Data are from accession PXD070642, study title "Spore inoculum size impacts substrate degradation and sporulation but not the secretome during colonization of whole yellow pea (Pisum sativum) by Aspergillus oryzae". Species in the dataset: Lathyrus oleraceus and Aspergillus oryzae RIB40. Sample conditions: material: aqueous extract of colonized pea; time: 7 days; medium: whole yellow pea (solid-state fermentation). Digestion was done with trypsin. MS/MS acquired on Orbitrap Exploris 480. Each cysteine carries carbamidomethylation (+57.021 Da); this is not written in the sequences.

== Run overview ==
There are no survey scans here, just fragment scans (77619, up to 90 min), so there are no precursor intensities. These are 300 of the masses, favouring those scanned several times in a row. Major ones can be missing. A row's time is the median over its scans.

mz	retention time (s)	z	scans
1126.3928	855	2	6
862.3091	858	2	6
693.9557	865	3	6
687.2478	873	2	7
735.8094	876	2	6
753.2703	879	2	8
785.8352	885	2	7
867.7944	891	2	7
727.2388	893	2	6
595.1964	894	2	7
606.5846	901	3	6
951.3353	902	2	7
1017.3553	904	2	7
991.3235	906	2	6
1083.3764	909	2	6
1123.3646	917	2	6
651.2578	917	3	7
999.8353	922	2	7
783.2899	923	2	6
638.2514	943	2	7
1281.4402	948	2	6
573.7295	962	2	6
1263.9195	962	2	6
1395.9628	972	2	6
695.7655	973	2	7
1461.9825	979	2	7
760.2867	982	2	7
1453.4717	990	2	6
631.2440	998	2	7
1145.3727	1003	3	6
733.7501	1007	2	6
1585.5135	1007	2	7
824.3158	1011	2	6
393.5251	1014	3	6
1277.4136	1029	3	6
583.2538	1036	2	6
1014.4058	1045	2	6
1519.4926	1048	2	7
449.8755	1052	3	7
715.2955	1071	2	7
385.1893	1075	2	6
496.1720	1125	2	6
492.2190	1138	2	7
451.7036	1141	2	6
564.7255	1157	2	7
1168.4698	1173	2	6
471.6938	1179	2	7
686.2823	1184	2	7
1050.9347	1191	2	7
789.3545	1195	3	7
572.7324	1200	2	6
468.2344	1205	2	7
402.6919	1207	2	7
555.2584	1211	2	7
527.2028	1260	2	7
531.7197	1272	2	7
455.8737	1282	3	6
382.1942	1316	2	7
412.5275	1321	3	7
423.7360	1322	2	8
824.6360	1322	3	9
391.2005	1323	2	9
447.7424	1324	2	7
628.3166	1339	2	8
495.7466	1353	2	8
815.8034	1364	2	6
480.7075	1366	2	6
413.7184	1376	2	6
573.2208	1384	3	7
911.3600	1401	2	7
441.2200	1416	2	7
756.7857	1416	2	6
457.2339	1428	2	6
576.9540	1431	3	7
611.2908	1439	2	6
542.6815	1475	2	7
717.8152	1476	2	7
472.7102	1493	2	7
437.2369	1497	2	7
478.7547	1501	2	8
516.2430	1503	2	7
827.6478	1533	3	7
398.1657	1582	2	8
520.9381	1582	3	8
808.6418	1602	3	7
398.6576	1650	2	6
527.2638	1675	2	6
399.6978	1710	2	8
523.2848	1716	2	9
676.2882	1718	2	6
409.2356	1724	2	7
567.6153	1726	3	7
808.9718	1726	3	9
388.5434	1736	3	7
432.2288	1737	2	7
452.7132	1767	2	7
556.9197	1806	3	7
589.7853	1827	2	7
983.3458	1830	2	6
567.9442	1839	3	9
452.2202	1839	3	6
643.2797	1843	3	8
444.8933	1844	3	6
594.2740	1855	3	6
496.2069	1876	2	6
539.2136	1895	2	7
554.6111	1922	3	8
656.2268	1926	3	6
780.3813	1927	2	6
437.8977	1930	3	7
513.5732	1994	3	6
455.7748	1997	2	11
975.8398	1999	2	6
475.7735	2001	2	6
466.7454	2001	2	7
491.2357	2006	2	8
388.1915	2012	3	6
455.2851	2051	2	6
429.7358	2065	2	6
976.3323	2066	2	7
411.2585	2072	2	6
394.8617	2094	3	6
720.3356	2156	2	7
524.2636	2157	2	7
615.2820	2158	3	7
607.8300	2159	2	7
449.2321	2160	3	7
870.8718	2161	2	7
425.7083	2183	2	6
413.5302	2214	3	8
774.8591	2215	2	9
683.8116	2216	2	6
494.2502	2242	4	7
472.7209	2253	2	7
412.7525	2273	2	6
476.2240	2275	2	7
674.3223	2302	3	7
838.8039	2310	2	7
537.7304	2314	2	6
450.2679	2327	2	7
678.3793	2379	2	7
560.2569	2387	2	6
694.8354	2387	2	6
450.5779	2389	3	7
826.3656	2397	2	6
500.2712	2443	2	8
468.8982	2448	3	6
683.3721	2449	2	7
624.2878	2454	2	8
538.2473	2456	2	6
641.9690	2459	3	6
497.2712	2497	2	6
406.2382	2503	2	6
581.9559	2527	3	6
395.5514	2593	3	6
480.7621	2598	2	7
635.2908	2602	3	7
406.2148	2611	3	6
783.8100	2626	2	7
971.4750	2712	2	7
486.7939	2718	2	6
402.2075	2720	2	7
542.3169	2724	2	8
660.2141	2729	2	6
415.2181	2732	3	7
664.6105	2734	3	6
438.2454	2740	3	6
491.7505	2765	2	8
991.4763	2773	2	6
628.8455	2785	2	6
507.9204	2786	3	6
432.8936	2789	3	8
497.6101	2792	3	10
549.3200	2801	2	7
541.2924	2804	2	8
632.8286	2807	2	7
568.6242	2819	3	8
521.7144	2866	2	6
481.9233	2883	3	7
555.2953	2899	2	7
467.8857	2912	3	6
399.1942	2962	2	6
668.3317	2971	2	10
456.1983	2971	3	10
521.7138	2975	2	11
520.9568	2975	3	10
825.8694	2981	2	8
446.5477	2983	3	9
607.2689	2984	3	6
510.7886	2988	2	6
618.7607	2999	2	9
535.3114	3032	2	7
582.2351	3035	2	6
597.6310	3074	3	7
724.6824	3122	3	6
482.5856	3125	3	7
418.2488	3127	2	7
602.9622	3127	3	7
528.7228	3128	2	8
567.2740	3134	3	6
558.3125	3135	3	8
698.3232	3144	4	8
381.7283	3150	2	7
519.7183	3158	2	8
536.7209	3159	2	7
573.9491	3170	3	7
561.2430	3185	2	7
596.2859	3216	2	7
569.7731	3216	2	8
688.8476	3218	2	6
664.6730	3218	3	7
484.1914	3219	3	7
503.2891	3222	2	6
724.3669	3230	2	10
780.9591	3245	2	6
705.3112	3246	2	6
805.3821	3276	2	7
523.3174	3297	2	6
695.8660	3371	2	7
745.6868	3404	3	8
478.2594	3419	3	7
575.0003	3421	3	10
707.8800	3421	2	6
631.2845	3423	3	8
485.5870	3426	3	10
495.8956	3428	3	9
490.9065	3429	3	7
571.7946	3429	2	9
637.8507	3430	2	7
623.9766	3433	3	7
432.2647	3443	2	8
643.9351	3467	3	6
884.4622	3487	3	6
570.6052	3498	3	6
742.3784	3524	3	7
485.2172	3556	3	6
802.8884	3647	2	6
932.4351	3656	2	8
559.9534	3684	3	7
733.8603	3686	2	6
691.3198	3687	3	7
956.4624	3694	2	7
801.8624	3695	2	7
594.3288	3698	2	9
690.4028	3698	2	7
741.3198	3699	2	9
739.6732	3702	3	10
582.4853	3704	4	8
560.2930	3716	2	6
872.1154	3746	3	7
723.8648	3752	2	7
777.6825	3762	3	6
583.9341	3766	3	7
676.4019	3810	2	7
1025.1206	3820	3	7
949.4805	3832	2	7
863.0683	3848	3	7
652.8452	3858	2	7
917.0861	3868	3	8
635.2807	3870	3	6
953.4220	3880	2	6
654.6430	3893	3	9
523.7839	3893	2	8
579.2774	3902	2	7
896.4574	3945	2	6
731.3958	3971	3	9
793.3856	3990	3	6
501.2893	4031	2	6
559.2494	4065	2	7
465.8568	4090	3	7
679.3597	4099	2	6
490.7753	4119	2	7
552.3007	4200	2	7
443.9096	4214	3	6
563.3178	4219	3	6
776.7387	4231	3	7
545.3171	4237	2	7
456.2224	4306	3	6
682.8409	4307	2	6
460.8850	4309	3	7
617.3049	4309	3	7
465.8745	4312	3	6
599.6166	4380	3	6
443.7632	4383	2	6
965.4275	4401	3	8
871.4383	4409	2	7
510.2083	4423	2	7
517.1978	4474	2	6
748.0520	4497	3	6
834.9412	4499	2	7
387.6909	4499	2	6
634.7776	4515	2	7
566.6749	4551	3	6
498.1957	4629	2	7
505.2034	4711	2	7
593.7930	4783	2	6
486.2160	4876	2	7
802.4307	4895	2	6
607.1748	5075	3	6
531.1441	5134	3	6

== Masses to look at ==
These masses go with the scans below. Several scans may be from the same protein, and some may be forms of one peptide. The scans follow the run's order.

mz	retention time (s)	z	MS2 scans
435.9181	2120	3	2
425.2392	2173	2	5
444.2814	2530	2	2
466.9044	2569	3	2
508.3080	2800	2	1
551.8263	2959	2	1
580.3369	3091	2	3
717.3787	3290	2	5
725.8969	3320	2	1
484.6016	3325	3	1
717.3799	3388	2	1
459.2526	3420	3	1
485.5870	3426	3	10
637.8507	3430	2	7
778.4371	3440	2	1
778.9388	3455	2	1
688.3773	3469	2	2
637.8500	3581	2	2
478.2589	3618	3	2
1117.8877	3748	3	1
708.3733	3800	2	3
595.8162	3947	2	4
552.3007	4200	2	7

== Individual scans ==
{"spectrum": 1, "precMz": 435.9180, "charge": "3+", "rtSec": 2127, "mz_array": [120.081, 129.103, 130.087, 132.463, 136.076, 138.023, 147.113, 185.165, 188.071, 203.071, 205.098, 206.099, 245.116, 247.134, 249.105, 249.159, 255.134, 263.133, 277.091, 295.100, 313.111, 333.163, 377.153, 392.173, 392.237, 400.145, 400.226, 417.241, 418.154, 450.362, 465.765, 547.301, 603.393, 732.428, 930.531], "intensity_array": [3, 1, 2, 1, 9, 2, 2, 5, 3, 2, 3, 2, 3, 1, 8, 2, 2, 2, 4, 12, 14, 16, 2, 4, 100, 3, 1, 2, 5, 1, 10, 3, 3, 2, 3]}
Assigned peaks:
- y1 +K, 147.113
- y7, 732.428
- y8++ +T, 417.241
- y9 +P, 930.531
- y9++, 465.765
- y10++ +Y, 547.301
- y1-H2O, 129.103
- y1-NH3, 130.087
- a2, 185.165
- immonium Y, 136.076
Rank 1: VLYPTEKLAGSK (confident, 98%)

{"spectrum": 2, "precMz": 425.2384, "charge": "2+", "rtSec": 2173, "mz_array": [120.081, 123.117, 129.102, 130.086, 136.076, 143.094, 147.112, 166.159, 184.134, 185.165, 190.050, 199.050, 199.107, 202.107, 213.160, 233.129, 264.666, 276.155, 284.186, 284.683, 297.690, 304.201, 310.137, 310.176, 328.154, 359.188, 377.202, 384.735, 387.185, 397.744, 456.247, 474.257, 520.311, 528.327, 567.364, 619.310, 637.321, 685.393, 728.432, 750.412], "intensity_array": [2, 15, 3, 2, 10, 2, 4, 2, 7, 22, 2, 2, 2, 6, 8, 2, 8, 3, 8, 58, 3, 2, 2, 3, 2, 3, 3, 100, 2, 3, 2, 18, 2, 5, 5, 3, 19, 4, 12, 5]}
Against scan 1, the neutral mass is about 456.27 Da lighter. Recurring here: that scan's y1. Shifted by that mass: scan 1's y7 to 276.155 (y2 here), y9 to 474.257 (y4 here).
Assigned peaks:
- y1 +K, 147.112
- y2 +E, 276.155
- y3 +T, 377.202
- y4 +P, 474.257
- y5 +Y, 637.321
- y6 +L, 750.412
- b2 +VL, 213.160
- y1-H2O, 129.102
- y1-NH3, 130.086
- y3-H2O, 359.188
- y4-H2O, 456.247
- y5-H2O, 619.310
- a2, 185.165
- immonium Y, 136.076
Rank 1: VLYPTEK (confident, 99%)

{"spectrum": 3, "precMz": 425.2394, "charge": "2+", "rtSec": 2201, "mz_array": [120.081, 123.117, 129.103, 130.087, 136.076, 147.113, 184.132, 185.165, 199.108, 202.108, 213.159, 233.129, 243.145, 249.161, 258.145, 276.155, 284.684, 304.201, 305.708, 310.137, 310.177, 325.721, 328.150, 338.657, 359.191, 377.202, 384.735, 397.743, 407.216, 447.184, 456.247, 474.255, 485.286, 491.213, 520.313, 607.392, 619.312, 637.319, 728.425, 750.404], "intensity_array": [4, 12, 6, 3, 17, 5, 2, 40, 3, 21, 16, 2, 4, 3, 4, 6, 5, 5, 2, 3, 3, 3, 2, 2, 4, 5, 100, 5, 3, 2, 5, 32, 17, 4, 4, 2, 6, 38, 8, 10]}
Same precursor as scan 2 and at about the same time. Recurring here: scan 2's b2, y1, y2, y3, y4, y5 and y6.
Assigned peaks:
- y1 +K, 147.113
- y2 +E, 276.155
- y3 +T, 377.202
- y4 +P, 474.255
- y5 +Y, 637.319
- y6 +L, 750.404
- b2 +VL, 213.159
- y1-H2O, 129.103
- y1-NH3, 130.087
- y2-H2O, 258.145
- y3-H2O, 359.191
- y4-H2O, 456.247
- y5-H2O, 619.312
- a2, 185.165
- internal PT, 199.108
- internal PTE-H2O, 310.137
- internal PTE, 328.150
- internal YPTE, 491.213
- immonium Y, 136.076
Rank 1: VLYPTEK (confident, 99%)

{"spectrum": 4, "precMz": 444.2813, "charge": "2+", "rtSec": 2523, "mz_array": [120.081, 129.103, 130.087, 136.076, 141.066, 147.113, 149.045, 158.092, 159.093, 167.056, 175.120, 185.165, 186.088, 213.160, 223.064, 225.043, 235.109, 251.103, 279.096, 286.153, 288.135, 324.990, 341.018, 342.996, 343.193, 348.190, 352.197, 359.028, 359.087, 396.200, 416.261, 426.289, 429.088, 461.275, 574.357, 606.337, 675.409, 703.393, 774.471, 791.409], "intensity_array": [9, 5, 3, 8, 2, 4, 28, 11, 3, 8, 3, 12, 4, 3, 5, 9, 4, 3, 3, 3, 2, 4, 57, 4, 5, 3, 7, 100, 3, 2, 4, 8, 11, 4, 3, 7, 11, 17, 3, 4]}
Assigned peaks:
- y1 +K, 147.113
- y3 +SN, 348.190
- y4 +L, 461.275
- y5 +I, 574.357
- y6 +T, 675.409
- y7 +V, 774.471
- b2 +IV, 213.160
- y1-H2O, 129.103
- y1-NH3, 130.087
- a2, 185.165
Rank 1: IVTILSNK (fairly confident, 90%)

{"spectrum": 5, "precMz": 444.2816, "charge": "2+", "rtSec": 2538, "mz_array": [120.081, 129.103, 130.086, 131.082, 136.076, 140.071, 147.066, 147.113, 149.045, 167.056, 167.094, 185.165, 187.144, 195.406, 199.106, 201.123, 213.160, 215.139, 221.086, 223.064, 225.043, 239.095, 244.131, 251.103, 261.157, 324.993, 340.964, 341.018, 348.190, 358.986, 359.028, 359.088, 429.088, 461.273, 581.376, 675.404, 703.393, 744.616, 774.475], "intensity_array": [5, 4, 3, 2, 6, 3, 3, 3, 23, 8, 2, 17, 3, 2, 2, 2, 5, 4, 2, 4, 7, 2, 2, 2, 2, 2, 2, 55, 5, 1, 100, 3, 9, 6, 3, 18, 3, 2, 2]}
The same precursor as scan 4 and at about the same time. Recurring here: scan 4's b2, y1, y3, y4, y6 and y7.
Assigned peaks:
- y1 +K, 147.113
- y2 +N, 261.157
- y3 +S, 348.190
- y4 +L, 461.273
- y6 +TI, 675.404
- y7 +V, 774.475
- b2 +IV, 213.160
- y1-H2O, 129.103
- y1-NH3, 130.086
- y2-NH3, 244.131
- a2, 185.165
Rank 1: IVTILSNK (confident, 99%)

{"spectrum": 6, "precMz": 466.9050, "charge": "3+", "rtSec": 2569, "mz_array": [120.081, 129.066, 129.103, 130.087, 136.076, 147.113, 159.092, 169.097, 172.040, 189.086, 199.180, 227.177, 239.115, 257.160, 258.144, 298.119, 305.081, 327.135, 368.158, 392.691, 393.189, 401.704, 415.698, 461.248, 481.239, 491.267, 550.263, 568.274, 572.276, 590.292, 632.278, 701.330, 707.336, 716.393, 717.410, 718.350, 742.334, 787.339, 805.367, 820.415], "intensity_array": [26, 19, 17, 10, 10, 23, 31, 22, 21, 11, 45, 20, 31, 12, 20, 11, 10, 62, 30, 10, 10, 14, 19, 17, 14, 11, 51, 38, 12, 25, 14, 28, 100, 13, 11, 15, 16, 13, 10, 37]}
Assigned peaks:
- y1 +K, 147.113
- y3 +WQ, 461.248
- y4 +E, 590.292
- y5 +Q, 718.350
- b2 +TH, 239.115
- b3 +E, 368.158
- b4 +L, 481.239
- b5 +S, 568.274
- y1-H2O, 129.103
- y1-NH3, 130.087
- y2-H2O, 257.160
- y2-NH3, 258.144
- y4-H2O, 572.276
- y5-NH3, 701.330
- b5-H2O, 550.263
- immonium W, 159.092
Rank 1: THELSLQEWQK (confident, 99%)

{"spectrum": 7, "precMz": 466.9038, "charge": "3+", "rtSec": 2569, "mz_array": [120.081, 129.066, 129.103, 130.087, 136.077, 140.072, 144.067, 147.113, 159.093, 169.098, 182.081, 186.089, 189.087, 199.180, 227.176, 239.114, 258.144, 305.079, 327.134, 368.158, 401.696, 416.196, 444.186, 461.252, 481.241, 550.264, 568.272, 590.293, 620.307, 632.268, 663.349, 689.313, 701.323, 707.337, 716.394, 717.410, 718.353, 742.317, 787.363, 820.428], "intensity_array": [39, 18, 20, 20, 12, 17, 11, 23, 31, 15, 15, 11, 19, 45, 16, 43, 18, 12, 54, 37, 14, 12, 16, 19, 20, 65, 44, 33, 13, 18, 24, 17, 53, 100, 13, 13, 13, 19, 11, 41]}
Same precursor as scan 6 and at about the same time. Recurring here: scan 6's b2, b3, b4, b5, y1, y3, y4 and y5.
Assigned peaks:
- y1 +K, 147.113
- y3 +WQ, 461.252
- y4 +E, 590.293
- y5 +Q, 718.353
- b2 +TH, 239.114
- b3 +E, 368.158
- b4 +L, 481.241
- b5 +S, 568.272
- y1-H2O, 129.103
- y1-NH3, 130.087
- y2-NH3, 258.144
- y5-NH3, 701.323
- b5-H2O, 550.264
- b6-H2O, 663.349
- internal QEW, 444.186
- immonium W, 159.093
Rank 1: THELSLQEWQK (confident, 99%)

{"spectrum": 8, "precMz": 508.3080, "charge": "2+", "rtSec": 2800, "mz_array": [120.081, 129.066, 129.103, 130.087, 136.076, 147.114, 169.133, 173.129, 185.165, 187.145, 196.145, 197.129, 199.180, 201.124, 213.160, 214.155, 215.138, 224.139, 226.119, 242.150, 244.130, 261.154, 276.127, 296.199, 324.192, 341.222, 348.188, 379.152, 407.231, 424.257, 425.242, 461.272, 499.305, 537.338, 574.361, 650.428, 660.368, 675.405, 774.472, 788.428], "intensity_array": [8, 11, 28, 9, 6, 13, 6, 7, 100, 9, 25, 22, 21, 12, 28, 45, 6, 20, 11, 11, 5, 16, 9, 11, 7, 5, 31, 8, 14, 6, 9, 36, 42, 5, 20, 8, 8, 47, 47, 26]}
Relative to scan 5, this peptide measures about 128.05 Da heavier. Shared peaks include scan 5's y1, y2, y3, y4, y6 and y7. Moved by the same mass: that scan's b2 to 341.222 (b3 here).
Assigned peaks:
- y1 +K, 147.114
- y2 +N, 261.154
- y3 +S, 348.188
- y4 +L, 461.272
- y5 +I, 574.361
- y6 +T, 675.405
- y7 +V, 774.472
- b2 +QI, 242.150
- b3 +V, 341.222
- y1-H2O, 129.103
- y1-NH3, 130.087
- y2-NH3, 244.130
- b2-H2O, 224.139
- b3-NH3, 324.192
- b4-H2O, 424.257
- b4-NH3, 425.242
- b5-H2O, 537.338
- b6-H2O, 650.428
- a2, 214.155
- precursor-H2O++, 499.305
- internal VT-CO, 173.129
- internal IV-CO, 185.165
- internal TI-CO, 187.145
- internal TI-H2O, 197.129
- internal VT, 201.124
- internal IV, 213.160
- internal TI, 215.138
Rank 1: QIVTILSNK (confident, 99%)

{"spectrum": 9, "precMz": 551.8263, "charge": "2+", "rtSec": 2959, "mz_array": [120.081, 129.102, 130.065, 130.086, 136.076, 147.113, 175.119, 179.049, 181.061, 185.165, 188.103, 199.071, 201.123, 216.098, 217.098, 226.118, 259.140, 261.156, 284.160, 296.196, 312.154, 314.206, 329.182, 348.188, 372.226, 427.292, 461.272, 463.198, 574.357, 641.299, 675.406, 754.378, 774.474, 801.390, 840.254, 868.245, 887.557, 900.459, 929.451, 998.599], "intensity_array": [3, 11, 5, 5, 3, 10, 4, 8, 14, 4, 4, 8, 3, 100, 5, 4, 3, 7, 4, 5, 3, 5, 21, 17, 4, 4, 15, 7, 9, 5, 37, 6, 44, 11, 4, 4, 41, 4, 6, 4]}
Against scan 8, this peptide measures about 87.04 Da heavier. Shared peaks include scan 8's y1, y2, y3, y4, y5, y6 and y7. Moved by the same mass: scan 8's b2 to 329.182 (b3 here).
Assigned peaks:
- y1 +K, 147.113
- y2 +N, 261.156
- y3 +S, 348.188
- y4 +L, 461.272
- y5 +I, 574.357
- y6 +T, 675.406
- y7 +V, 774.474
- y8 +I, 887.557
- b2 +SQ, 216.098
- b3 +I, 329.182
- y1-H2O, 129.102
- y1-NH3, 130.086
- b2-NH3, 199.071
- b3-NH3, 312.154
- a2, 188.103
- internal VT, 201.123
- internal IVT-H2O, 296.196
- internal IVT, 314.206
- internal IVTI, 427.292
Rank 1: SQIVTILSNK (confident, 99%)

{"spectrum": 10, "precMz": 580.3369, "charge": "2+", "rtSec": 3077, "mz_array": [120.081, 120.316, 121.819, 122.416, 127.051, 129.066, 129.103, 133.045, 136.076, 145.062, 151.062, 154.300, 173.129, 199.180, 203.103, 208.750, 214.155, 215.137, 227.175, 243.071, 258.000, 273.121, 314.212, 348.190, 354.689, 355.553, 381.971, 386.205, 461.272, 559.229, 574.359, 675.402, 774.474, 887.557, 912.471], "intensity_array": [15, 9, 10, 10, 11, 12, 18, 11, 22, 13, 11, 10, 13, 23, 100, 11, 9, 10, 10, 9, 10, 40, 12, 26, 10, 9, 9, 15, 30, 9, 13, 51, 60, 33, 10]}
Relative to scan 9, the neutral mass is about 57.02 Da heavier. The peaks in common include scan 9's y3, y4, y5, y6, y7 and y8. Moved by the same mass: scan 9's b2 to 273.121 (b3 here), b3 to 386.205 (b4 here).
Assigned peaks:
- y3 +SNK, 348.190
- y4 +L, 461.272
- y5 +I, 574.359
- y6 +T, 675.402
- y7 +V, 774.474
- y8 +I, 887.557
- b2 +GS, 145.062
- b3 +Q, 273.121
- b4 +I, 386.205
- y1-H2O, 129.103
- b2-H2O, 127.051
- internal IL-CO, 199.180
- internal IL, 227.175
Rank 1: GSQIVTILSNK (confident, 99%)

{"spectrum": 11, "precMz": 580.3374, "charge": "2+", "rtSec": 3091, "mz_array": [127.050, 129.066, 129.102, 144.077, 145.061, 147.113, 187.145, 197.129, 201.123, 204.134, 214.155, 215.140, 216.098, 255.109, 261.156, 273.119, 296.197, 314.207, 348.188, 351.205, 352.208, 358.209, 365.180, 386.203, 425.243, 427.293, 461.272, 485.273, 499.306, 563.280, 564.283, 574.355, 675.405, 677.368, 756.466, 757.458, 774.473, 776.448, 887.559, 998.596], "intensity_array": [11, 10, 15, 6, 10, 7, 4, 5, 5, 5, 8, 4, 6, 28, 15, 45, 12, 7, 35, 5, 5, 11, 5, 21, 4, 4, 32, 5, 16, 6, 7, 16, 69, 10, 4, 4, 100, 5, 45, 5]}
Same precursor as scan 10 and at about the same time. The peaks in common include scan 10's b3, b4, y3, y4, y5, y6, y7 and y8.
Assigned peaks:
- y1 +K, 147.113
- y2 +N, 261.156
- y3 +S, 348.188
- y4 +L, 461.272
- y5 +I, 574.355
- y6 +T, 675.405
- y7 +V, 774.473
- y8 +I, 887.559
- b2 +GS, 145.061
- b3 +Q, 273.119
- b4 +I, 386.203
- b5 +V, 485.273
- y1-H2O, 129.102
- y7-H2O, 756.466
- y9-NH3, 998.596
- y9-H2O++, 499.306
- b2-H2O, 127.050
- b3-H2O, 255.109
- a4, 358.209
- internal TI-CO, 187.145
- internal TI-H2O, 197.129
- internal VT, 201.123
- internal TI, 215.140
- internal SQ, 216.098
- internal IVT-H2O, 296.197
- internal IVT, 314.207
- internal IVTI, 427.293
Rank 1: GSQIVTILSNK (confident, 99%)

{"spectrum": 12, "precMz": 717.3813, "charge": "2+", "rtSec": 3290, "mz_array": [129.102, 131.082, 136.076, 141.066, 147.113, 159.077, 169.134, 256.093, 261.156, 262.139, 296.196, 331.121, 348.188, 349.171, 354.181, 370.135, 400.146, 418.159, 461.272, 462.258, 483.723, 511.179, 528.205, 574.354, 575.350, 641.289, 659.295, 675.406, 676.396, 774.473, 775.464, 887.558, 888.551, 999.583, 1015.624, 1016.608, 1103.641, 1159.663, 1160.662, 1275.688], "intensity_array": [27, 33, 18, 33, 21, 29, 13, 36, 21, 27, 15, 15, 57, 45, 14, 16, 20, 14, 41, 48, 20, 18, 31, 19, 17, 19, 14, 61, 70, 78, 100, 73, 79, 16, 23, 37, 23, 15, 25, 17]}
Assigned peaks:
- y1 +K, 147.113
- y2 +N(+0.98), 262.139
- y3 +S, 349.171
- y4 +L, 462.258
- y5 +I, 575.350
- y6 +T, 676.396
- y7 +V, 775.464
- y8 +I, 888.551
- y9 +Q, 1016.608
- y10 +S, 1103.641
- y11 +G, 1160.662
- y12 +D, 1275.688
- b2 +GT, 159.077
- b4 +DG, 331.121
- b5 +S, 418.159
- b7 +QI, 659.295
- y1-H2O, 129.102
- y9-NH3, 999.583
- b2-H2O, 141.066
- b3-H2O, 256.093
- b5-H2O, 400.146
- b6-H2O, 528.205
- b7-H2O, 641.289
- a2, 131.082
Rank 1: GTDGSQIVTILSN(+0.98)K (leaning, 80%); else other (doubtful, 20%)

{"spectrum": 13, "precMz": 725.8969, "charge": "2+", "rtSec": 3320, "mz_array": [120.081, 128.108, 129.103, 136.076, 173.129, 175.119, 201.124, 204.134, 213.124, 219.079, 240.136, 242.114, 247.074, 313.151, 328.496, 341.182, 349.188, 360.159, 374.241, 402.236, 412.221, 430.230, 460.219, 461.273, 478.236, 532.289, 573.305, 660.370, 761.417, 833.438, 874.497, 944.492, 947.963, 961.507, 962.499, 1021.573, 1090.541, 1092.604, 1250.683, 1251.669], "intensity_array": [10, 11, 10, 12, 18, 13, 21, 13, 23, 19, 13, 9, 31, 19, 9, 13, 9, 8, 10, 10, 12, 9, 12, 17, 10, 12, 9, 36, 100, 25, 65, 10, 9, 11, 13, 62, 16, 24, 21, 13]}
Assigned peaks:
- y2 +GK, 204.134
- y4 +GI, 374.241
- y5 +S, 461.273
- y8 +GAA, 660.370
- y9 +T, 761.417
- y10 +I, 874.497
- y11 +F, 1021.573
- y12 +A, 1092.604
- y14 +GT, 1250.683
- b2 +VT, 201.124
- b5 +GTA, 430.230
- y1-H2O, 129.103
- b3-H2O, 240.136
- b4-H2O, 341.182
- b5-H2O, 412.221
- a2, 173.129
- a5, 402.236
- immonium F, 120.081
Rank 1: VTGTAFITGAASGIGK (confident, 99%)

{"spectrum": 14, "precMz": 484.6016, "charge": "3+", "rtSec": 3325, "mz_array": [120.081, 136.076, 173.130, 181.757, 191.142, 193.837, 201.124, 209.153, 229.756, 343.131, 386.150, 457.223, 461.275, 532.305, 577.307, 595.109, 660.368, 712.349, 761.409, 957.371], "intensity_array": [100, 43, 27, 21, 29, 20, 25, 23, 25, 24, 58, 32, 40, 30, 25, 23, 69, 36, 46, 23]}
Assigned peaks:
- y5, 461.275
- y6 +A, 532.305
- y8 +GA, 660.368
- y9 +T, 761.409
- b2 +VT, 201.124
- b6, 577.307
- a2, 173.130
- immonium F, 120.081
Rank 1: VTGTAFITGAASGIGK isolated at M+1 (fairly confident, 90%)

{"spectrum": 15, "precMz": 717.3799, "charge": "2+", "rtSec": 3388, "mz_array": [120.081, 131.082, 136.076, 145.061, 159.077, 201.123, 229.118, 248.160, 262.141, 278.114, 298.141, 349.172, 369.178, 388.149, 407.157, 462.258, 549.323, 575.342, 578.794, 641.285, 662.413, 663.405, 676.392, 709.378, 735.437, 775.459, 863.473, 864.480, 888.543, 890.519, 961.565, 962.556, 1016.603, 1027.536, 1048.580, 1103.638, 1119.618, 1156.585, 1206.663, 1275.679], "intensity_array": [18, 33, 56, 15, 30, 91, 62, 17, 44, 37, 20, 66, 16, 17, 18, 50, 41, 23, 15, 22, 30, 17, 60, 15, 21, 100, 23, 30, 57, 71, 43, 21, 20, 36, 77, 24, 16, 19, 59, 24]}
Assigned peaks:
- y2 +N(+0.98)K, 262.141
- y3 +S, 349.172
- y4 +L, 462.258
- y5 +I, 575.342
- y6 +T, 676.392
- y7 +V, 775.459
- y8 +I, 888.543
- y9 +Q, 1016.603
- y10 +S, 1103.638
- y12 +DG, 1275.679
- b2 +GT, 159.077
- b7-H2O, 641.285
- a2, 131.082
- internal DGSQ, 388.149
Rank 1: GTDGSQIVTILSN(+0.98)K (confident, 99%)

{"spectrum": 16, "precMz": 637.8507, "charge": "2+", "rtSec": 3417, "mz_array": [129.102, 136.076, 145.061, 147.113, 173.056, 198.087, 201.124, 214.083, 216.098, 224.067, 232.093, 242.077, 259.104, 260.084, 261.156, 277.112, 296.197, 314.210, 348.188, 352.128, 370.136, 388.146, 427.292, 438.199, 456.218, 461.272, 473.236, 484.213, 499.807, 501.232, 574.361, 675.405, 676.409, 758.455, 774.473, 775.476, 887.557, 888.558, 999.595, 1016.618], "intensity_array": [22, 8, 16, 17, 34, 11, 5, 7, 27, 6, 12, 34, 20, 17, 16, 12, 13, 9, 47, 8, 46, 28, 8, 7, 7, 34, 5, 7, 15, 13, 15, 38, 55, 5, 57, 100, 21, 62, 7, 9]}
Relative to scan 11, the neutral mass is about 115.03 Da heavier. Shared peaks include that scan's y1, y2, y3, y4, y5, y6, y7 and y8. Moved by the same mass: that scan's b3 to 388.146 (b4 here), b4 to 501.232 (b5 here).
Assigned peaks:
- y1 +K, 147.113
- y2 +N, 261.156
- y3 +S, 348.188
- y4 +L, 461.272
- y5 +I, 574.361
- y6 +T, 675.405
- y7 +V, 774.473
- y8 +I, 887.557
- b2 +DG, 173.056
- b4 +SQ, 388.146
- b5 +I, 501.232
- y1-H2O, 129.102
- b3-H2O, 242.077
- b4-H2O, 370.136
- a2, 145.061
- a3, 232.093
- a5, 473.236
- internal SQ-H2O, 198.087
- internal VT, 201.124
- internal SQ, 216.098
- internal IVT-H2O, 296.197
- internal IVT, 314.210
- internal IVTI, 427.292
Rank 1: DGSQIVTILSNK (confident, 99%)

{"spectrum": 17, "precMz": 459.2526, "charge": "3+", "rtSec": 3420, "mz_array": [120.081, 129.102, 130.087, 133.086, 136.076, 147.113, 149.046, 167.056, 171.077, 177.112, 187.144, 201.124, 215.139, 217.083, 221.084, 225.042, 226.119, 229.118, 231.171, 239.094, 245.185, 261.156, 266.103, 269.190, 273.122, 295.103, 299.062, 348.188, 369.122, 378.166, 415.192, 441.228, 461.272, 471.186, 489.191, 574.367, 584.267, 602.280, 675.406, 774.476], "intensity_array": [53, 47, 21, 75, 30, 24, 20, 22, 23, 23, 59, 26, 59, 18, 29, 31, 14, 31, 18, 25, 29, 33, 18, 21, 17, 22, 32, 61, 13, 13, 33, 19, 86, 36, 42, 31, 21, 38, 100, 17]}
Compared with scan 16, this peptide measures about 101.05 Da heavier. The peaks in common include that scan's y1, y2, y3, y4, y6 and y7. Shifted by that mass: scan 16's b4 to 489.191 (b5 here), b5 to 602.280 (b6 here).
Assigned peaks:
- y1 +K, 147.113
- y2 +N, 261.156
- y3 +S, 348.188
- y4 +L, 461.272
- y6 +TI, 675.406
- y7 +V, 774.476
- b2 +TD, 217.083
- b5 +GSQ, 489.191
- b6 +I, 602.280
- y1-H2O, 129.102
- y1-NH3, 130.087
- b5-H2O, 471.186
- b6-H2O, 584.267
- internal GSQ, 273.122
Rank 1: TDGSQIVTILSNK (confident, 99%)

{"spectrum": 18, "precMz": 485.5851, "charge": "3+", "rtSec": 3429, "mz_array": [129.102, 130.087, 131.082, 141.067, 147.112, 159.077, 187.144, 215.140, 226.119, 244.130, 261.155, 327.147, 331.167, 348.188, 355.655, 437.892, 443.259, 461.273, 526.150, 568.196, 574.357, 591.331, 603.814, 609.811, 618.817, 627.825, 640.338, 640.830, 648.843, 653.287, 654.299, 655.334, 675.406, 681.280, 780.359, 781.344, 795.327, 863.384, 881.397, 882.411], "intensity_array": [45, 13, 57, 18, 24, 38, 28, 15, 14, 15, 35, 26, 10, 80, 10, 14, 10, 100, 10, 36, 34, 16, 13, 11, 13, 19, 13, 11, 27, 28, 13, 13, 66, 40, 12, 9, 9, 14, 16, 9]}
Compared with scan 17, this peptide measures about 79.00 Da heavier. Recurring here: scan 17's y1, y2, y3, y4 and y6. Moved by the same mass: scan 17's b5 to 568.196 (b6 here), b6 to 681.280 (b7 here).
Assigned peaks:
- y1 +K, 147.112
- y2 +N, 261.155
- y2++, 131.082
- y3 +S, 348.188
- y4 +L, 461.273
- y5 +I, 574.357
- y6 +T, 675.406
- y12++, 648.843
- b2 +GT, 159.077
- b6, 568.196
- b7 +I, 681.280
- b8 +V, 780.359
- b9 +T, 881.397
- y1-H2O, 129.102
- y1-NH3, 130.087
- y2-NH3, 244.130
- y3-NH3, 331.167
- y4-H2O, 443.259
- y12-NH3++, 640.338
- b2-H2O, 141.067
- b9-H2O, 863.384
- a7, 653.287
- internal TI-CO, 187.144
- internal TI, 215.140
Rank 1: GTDGSQIVTILSNK and a sodium ion in place of a proton (+21.982 Da), position not fixed by the fragments (fairly confident, 90%)

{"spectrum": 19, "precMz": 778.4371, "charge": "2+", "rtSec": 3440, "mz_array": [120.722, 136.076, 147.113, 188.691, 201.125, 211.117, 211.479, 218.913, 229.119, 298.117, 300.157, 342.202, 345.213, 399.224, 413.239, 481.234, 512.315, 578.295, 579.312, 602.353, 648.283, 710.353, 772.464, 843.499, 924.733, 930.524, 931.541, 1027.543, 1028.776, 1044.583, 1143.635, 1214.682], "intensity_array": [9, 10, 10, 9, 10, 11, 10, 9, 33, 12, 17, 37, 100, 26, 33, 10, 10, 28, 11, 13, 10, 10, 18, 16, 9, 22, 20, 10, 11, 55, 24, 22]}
Assigned peaks:
- y1 +K, 147.113
- y3 +PT, 345.213
- y6 +SGI, 602.353
- y8 +GI, 772.464
- y9 +A, 843.499
- y10 +S, 930.524
- y11 +N, 1044.583
- y12 +V, 1143.635
- y13 +A, 1214.682
- b2 +ID, 229.119
- b3 +I, 342.202
- b4 +A, 413.239
- b5 +V, 512.315
- y11-NH3, 1027.543
- a2, 201.125
- internal DIA, 300.157
- internal DIAV, 399.224
Rank 1: IDIAVNSAGISGIPTK (confident, 99%)

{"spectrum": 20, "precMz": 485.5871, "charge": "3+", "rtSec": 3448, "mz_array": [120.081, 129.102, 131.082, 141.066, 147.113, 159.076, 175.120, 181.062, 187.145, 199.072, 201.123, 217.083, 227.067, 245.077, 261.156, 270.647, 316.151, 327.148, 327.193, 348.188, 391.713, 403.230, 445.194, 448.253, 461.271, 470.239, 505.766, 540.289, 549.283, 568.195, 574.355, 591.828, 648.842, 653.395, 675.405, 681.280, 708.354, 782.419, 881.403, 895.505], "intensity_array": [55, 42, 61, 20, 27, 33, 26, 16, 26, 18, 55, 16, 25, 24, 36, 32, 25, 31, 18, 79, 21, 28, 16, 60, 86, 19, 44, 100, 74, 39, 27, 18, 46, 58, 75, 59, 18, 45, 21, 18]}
Same precursor as scan 18 and at about the same time. Shared peaks include that scan's y1, y2, y2++, y3, y4, y5, y6 and y12++.
Assigned peaks:
- y1 +K, 147.113
- y2 +N, 261.156
- y2++, 131.082
- y3 +S, 348.188
- y4 +L, 461.271
- y5 +I, 574.355
- y6 +T, 675.405
- y12++, 648.842
- b2 +GT, 159.076
- b6, 568.195
- b7 +I, 681.280
- b9 +VT, 881.403
- y1-H2O, 129.102
- b2-H2O, 141.066
Rank 1: GTDGSQIVTILSNK + a sodium ion in place of a proton (+21.982 Da) (site open) (fairly confident, 90%)

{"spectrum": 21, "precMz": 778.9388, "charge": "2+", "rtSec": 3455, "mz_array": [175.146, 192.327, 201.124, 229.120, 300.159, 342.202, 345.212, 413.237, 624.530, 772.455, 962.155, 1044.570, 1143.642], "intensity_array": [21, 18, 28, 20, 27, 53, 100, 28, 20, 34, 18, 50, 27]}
Assigned peaks:
- y3 +PTK, 345.212
- y8, 772.455
- y11 +NSA, 1044.570
- y12 +V, 1143.642
- b2 +ID, 229.120
- b3 +I, 342.202
- b4 +A, 413.237
- a2, 201.124
Rank 1: IDIAVNSAGISGIPTK isolated at M+1 (fairly confident, 90%)

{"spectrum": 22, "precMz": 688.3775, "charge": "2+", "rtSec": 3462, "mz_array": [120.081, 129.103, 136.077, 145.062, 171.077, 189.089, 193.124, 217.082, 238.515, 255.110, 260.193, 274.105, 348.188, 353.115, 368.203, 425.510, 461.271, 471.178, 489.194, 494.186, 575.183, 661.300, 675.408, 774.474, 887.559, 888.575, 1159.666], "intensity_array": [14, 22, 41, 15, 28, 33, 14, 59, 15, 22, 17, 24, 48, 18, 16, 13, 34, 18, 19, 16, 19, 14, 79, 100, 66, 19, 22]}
Same neutral mass as scan 17, in a different charge state. Recurring here: that scan's b2, b5, y3, y4, y6 and y7.
Assigned peaks:
- y3 +SNK, 348.188
- y4 +L, 461.271
- y6 +TI, 675.408
- y7 +V, 774.474
- y8 +I, 887.559
- y11 +GSQ, 1159.666
- b2 +TD, 217.082
- b3 +G, 274.105
- b5 +SQ, 489.194
- y1-H2O, 129.103
- b5-H2O, 471.178
- a2, 189.089
- internal GS, 145.062
Rank 1: TDGSQIVTILSNK (confident, 99%)

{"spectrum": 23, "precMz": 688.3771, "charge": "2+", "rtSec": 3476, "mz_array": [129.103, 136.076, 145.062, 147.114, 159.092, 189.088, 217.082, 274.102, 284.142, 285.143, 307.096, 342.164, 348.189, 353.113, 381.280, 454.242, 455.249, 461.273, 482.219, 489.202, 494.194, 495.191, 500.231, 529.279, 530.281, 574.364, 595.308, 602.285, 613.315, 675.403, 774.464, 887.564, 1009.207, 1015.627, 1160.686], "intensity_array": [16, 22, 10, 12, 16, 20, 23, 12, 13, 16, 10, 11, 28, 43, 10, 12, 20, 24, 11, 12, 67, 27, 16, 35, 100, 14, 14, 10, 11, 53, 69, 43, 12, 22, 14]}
The same precursor as scan 22 and at about the same time. The peaks in common include that scan's b2, b3, b5, y3, y4, y6, y7 and y8.
Assigned peaks:
- y1 +K, 147.114
- y3 +SN, 348.189
- y4 +L, 461.273
- y5 +I, 574.364
- y6 +T, 675.403
- y7 +V, 774.464
- y8 +I, 887.564
- y9 +Q, 1015.627
- b2 +TD, 217.082
- b3 +G, 274.102
- b5 +SQ, 489.202
- b6 +I, 602.285
- y1-H2O, 129.103
- a2, 189.088
- internal GS, 145.062
Rank 1: TDGSQIVTILSNK (confident, 99%)

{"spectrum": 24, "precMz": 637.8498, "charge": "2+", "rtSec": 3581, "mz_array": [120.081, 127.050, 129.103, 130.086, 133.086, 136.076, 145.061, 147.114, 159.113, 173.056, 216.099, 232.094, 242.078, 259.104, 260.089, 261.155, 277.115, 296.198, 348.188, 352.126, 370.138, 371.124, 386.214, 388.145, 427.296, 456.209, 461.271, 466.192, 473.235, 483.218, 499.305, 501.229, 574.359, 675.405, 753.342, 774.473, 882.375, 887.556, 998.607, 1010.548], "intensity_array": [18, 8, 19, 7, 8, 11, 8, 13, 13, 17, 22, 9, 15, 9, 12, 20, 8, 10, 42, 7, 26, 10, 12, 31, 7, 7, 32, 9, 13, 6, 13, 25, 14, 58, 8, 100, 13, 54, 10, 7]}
Same precursor as scan 16, but 3 min later. Shared peaks include that scan's y1, y2, y3, y4, y5, y6, y7 and y8.
Assigned peaks:
- y1 +K, 147.114
- y2 +N, 261.155
- y3 +S, 348.188
- y4 +L, 461.271
- y5 +I, 574.359
- y6 +T, 675.405
- y7 +V, 774.473
- y8 +I, 887.556
- b2 +DG, 173.056
- b3 +S, 260.089
- b4 +Q, 388.145
- b5 +I, 501.229
- y1-H2O, 129.103
- y1-NH3, 130.086
- y9-NH3, 998.607
- y9-H2O++, 499.305
- b3-H2O, 242.078
- b4-H2O, 370.138
- b4-NH3, 371.124
- b5-H2O, 483.218
- a2, 145.061
- a3, 232.094
- a5, 473.235
- internal SQ, 216.099
Rank 1: DGSQIVTILSNK (confident, 99%)

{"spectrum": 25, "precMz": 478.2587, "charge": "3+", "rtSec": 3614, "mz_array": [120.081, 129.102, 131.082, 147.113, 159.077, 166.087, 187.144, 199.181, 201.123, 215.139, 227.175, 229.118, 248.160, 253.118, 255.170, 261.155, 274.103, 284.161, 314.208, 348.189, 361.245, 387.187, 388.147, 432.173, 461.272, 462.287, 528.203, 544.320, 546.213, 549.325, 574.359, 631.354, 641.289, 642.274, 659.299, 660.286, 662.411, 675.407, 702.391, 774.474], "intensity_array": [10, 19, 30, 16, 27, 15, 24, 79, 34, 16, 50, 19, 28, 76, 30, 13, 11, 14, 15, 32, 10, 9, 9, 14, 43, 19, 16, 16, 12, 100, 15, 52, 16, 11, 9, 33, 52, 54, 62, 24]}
Relative to scan 15, the neutral mass is about 0.99 Da lighter. Recurring here: that scan's b2. Shifted by that mass: that scan's y2 to 261.155, y3 to 348.189, y4 to 461.272, y5 to 574.359, y6 to 675.407.
Assigned peaks:
- y1 +K, 147.113
- y2 +N, 261.155
- y2++, 131.082
- y3 +S, 348.189
- y4 +L, 461.272
- y5 +I, 574.359
- y6 +T, 675.407
- y7 +V, 774.474
- b2 +GT, 159.077
- b3 +D, 274.103
- b6 +GSQ, 546.213
- b7 +I, 659.299
- y1-H2O, 129.102
- y3-NH3++, 166.087
- b6-H2O, 528.203
- b7-H2O, 641.289
- b7-NH3, 642.274
- internal IVT, 314.208
- internal DGSQ, 388.147
Rank 1: GTDGSQIVTILSNK (confident, 99%)
Probable second peptide in the scan: VESASADLISTITK, 3+, precursor 478.93. Ions: b2 229.118, y2 248.160, y3 361.245, b4 387.187, y5 549.325, b7 660.286, y6 662.411

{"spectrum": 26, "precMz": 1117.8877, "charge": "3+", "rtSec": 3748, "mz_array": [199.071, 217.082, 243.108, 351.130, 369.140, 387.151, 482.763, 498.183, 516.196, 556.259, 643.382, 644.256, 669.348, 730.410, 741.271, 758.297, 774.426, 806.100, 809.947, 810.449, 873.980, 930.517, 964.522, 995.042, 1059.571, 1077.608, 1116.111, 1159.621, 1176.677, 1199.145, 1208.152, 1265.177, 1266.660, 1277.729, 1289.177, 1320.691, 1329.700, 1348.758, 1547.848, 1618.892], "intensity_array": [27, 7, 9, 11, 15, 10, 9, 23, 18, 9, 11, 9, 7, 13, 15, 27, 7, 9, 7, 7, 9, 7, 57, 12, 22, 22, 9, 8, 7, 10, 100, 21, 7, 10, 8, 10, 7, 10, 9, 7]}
Assigned peaks: no assignments
Rank 1: no reliable match

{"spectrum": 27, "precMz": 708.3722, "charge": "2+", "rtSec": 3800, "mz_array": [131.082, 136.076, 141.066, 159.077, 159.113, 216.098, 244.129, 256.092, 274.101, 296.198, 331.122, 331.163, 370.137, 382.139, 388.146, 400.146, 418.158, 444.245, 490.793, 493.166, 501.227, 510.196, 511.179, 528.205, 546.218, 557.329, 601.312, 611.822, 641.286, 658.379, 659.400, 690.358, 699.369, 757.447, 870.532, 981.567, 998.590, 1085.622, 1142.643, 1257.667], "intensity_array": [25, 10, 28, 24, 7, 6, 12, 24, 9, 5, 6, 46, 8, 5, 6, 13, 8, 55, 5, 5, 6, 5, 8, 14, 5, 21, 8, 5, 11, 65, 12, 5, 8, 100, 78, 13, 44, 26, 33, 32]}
Against scan 25, this peptide measures about 17.02 Da lighter. Shared peaks include scan 25's b2, b3 and b6. Moved by the same mass: that scan's y2 to 244.129, y3 to 331.163, y4 to 444.245, y5 to 557.329, y6 to 658.379.
Assigned peaks:
- y2 +N(-17.03)K, 244.129
- y3 +S, 331.163
- y4 +L, 444.245
- y5 +I, 557.329
- y6 +T, 658.379
- y7 +V, 757.447
- y8 +I, 870.532
- y9 +Q, 998.590
- y10 +S, 1085.622
- y11 +G, 1142.643
- y12 +D, 1257.667
- b2 +GT, 159.077
- b3 +D, 274.101
- b4 +G, 331.122
- b5 +S, 418.158
- b6 +Q, 546.218
- y9-NH3, 981.567
- y9-H2O++, 490.793
- b2-H2O, 141.066
- b3-H2O, 256.092
- b5-H2O, 400.146
- b6-H2O, 528.205
- b7-H2O, 641.286
- a2, 131.082
- precursor-H2O++, 699.369
- internal SQ, 216.098
- internal DGSQ, 388.146
Rank 1: GTDGSQIVTILSN(-17.03)K (leaning, 75%); else other (doubtful, 25%)

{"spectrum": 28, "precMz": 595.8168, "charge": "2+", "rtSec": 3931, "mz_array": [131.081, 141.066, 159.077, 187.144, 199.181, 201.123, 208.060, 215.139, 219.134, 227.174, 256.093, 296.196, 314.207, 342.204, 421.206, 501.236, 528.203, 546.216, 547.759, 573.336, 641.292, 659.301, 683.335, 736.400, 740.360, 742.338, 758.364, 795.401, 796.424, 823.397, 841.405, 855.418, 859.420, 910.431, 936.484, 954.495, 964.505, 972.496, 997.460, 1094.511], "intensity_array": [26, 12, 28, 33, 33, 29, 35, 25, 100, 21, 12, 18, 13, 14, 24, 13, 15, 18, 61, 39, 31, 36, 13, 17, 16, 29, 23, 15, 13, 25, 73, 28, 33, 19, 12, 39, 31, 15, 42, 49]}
Against scan 25, this peptide measures about 242.14 Da lighter. The peaks in common include that scan's b2, b6 and b7. Moved by the same mass: scan 25's y4 to 219.134 (y2 here).
Assigned peaks:
- y2 +LS, 219.134
- b2 +GT, 159.077
- b6, 546.216
- b7 +I, 659.301
- b8 +V, 758.364
- b9 +T, 859.420
- b10 +I, 972.496
- y2-H2O, 201.123
- y3-H2O, 314.207
- b2-H2O, 141.066
- b3-H2O, 256.093
- b6-H2O, 528.203
- b7-H2O, 641.292
- b8-H2O, 740.360
- b9-H2O, 841.405
- b10-H2O, 954.495
- a2, 131.081
- internal TI-CO, 187.144
- internal IL-CO, 199.181
- internal TI, 215.139
- internal IL, 227.174
Rank 1: GTDGSQIVTILS (confident, 99%)

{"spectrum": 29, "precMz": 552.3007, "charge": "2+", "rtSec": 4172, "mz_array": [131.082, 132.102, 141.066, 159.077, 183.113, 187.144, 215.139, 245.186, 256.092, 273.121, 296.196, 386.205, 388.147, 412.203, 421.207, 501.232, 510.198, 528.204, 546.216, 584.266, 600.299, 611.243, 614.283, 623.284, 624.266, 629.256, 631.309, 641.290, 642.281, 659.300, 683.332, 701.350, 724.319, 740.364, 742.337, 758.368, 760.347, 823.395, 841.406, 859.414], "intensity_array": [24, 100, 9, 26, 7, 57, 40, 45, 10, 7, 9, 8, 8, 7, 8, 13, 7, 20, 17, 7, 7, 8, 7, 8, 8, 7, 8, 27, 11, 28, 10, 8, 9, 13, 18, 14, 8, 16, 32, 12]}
Relative to scan 28, the neutral mass is about 87.03 Da lighter. Recurring here: scan 28's b2, b6, b7, b8 and b9. Shifted by that mass: scan 28's y2 to 132.102 (y1 here).
Assigned peaks:
- y1 +L, 132.102
- y2 +I, 245.186
- b2 +GT, 159.077
- b6, 546.216
- b7 +I, 659.300
- b8 +V, 758.368
- b9 +T, 859.414
- b2-H2O, 141.066
- b3-H2O, 256.092
- b6-H2O, 528.204
- b7-H2O, 641.290
- b8-H2O, 740.364
- b9-H2O, 841.406
- a2, 131.082
- a7, 631.309
- internal TI-CO, 187.144
- internal TI, 215.139
- internal GSQ, 273.121
- internal GSQI, 386.205
- internal DGSQ, 388.147
Rank 1: GTDGSQIVTIL (confident, 99%)

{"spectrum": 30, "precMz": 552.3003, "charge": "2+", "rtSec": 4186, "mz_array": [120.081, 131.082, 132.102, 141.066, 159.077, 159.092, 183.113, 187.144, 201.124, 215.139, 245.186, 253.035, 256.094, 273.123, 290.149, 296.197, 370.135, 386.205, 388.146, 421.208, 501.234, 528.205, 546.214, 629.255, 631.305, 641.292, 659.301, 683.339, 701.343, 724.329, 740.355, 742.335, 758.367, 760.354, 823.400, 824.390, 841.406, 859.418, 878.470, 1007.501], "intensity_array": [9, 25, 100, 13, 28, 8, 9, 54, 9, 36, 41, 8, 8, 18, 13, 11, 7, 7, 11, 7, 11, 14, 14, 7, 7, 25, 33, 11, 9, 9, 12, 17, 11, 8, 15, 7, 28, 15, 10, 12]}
Same precursor as scan 29 and at about the same time. Recurring here: scan 29's b2, b6, b7, b8, b9, y1 and y2.
Assigned peaks:
- y1 +L, 132.102
- y2 +I, 245.186
- b2 +GT, 159.077
- b6, 546.214
- b7 +I, 659.301
- b8 +V, 758.367
- b9 +T, 859.418
- b2-H2O, 141.066
- b3-H2O, 256.094
- b6-H2O, 528.205
- b7-H2O, 641.292
- b8-H2O, 740.355
- b9-H2O, 841.406
- a2, 131.082
- a7, 631.305
- internal VT-H2O, 183.113
- internal TI-CO, 187.144
- internal VT, 201.124
- internal TI, 215.139
- internal GSQI, 386.205
- internal DGSQ, 388.146
Rank 1: GTDGSQIVTIL (confident, 99%)

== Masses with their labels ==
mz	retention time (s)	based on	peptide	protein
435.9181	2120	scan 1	VLYPTEKLAGSK	amy3 (or a close relative)
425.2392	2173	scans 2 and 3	VLYPTEK	amy3 (or a close relative)
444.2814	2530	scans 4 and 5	IVTILSNK	amy3 (or a close relative)
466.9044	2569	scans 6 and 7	THELSLQEWQK	DNA, SC012 (Q2UDH9)
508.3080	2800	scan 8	QIVTILSNK	amy3 (or a close relative)
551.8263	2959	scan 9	SQIVTILSNK	amy3 (or a close relative)
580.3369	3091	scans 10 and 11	GSQIVTILSNK	amy3 (or a close relative)
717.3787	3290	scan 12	GTDGSQIVTILSN(+0.98)K (uncertain)	amy3 (or a close relative), if the peptide is right
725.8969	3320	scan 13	VTGTAFITGAASGIGK	DNA, SC012 (Q2UDH9)
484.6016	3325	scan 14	VTGTAFITGAASGIGK isolated at M+1	DNA, SC012 (Q2UDH9)
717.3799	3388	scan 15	GTDGSQIVTILSN(+0.98)K	amy3 (or a close relative)
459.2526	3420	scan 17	TDGSQIVTILSNK	amy3 (or a close relative)
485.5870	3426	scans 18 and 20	GTDGSQIVTILSNK with a sodium ion in place of a proton (+21.982 Da) (unlocalised)	amy3 (or a close relative)
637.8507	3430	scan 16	DGSQIVTILSNK	amy3 (or a close relative)
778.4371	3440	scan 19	IDIAVNSAGISGIPTK	DNA, SC012 (Q2UDH9)
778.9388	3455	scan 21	IDIAVNSAGISGIPTK isolated at M+1	DNA, SC012 (Q2UDH9)
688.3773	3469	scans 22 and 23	TDGSQIVTILSNK	amy3 (or a close relative)
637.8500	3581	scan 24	DGSQIVTILSNK	amy3 (or a close relative)
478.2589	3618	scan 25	GTDGSQIVTILSNK	amy3 (or a close relative)
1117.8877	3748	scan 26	no label	-
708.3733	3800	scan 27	GTDGSQIVTILSN(-17.03)K (uncertain)	amy3 (or a close relative), if the peptide is right
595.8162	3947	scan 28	GTDGSQIVTILS	amy3 (or a close relative)
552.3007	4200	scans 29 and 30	GTDGSQIVTIL	amy3 (or a close relative)

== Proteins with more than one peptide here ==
- Scans 1, 2, 3, 4, 5, 8, 9, 10, 11, 15, 16, 17, 18, 20, 22, 23, 24, 25, 28, 29 and 30: 11 peptides of Alpha-amylase A type-3 (amy3, P0C1B4). These scans cover residues 420-433 and 483-494 of its 499 residues. Each could also come from a close relative. Scans 12 and 27 may belong here too.
- Scans 6, 7, 13, 14, 19 and 21: 3 peptides of DNA, SC012 (AO090012000166, Q2UDH9). These scans cover residues 5-20 and 87-113 of its 140 residues.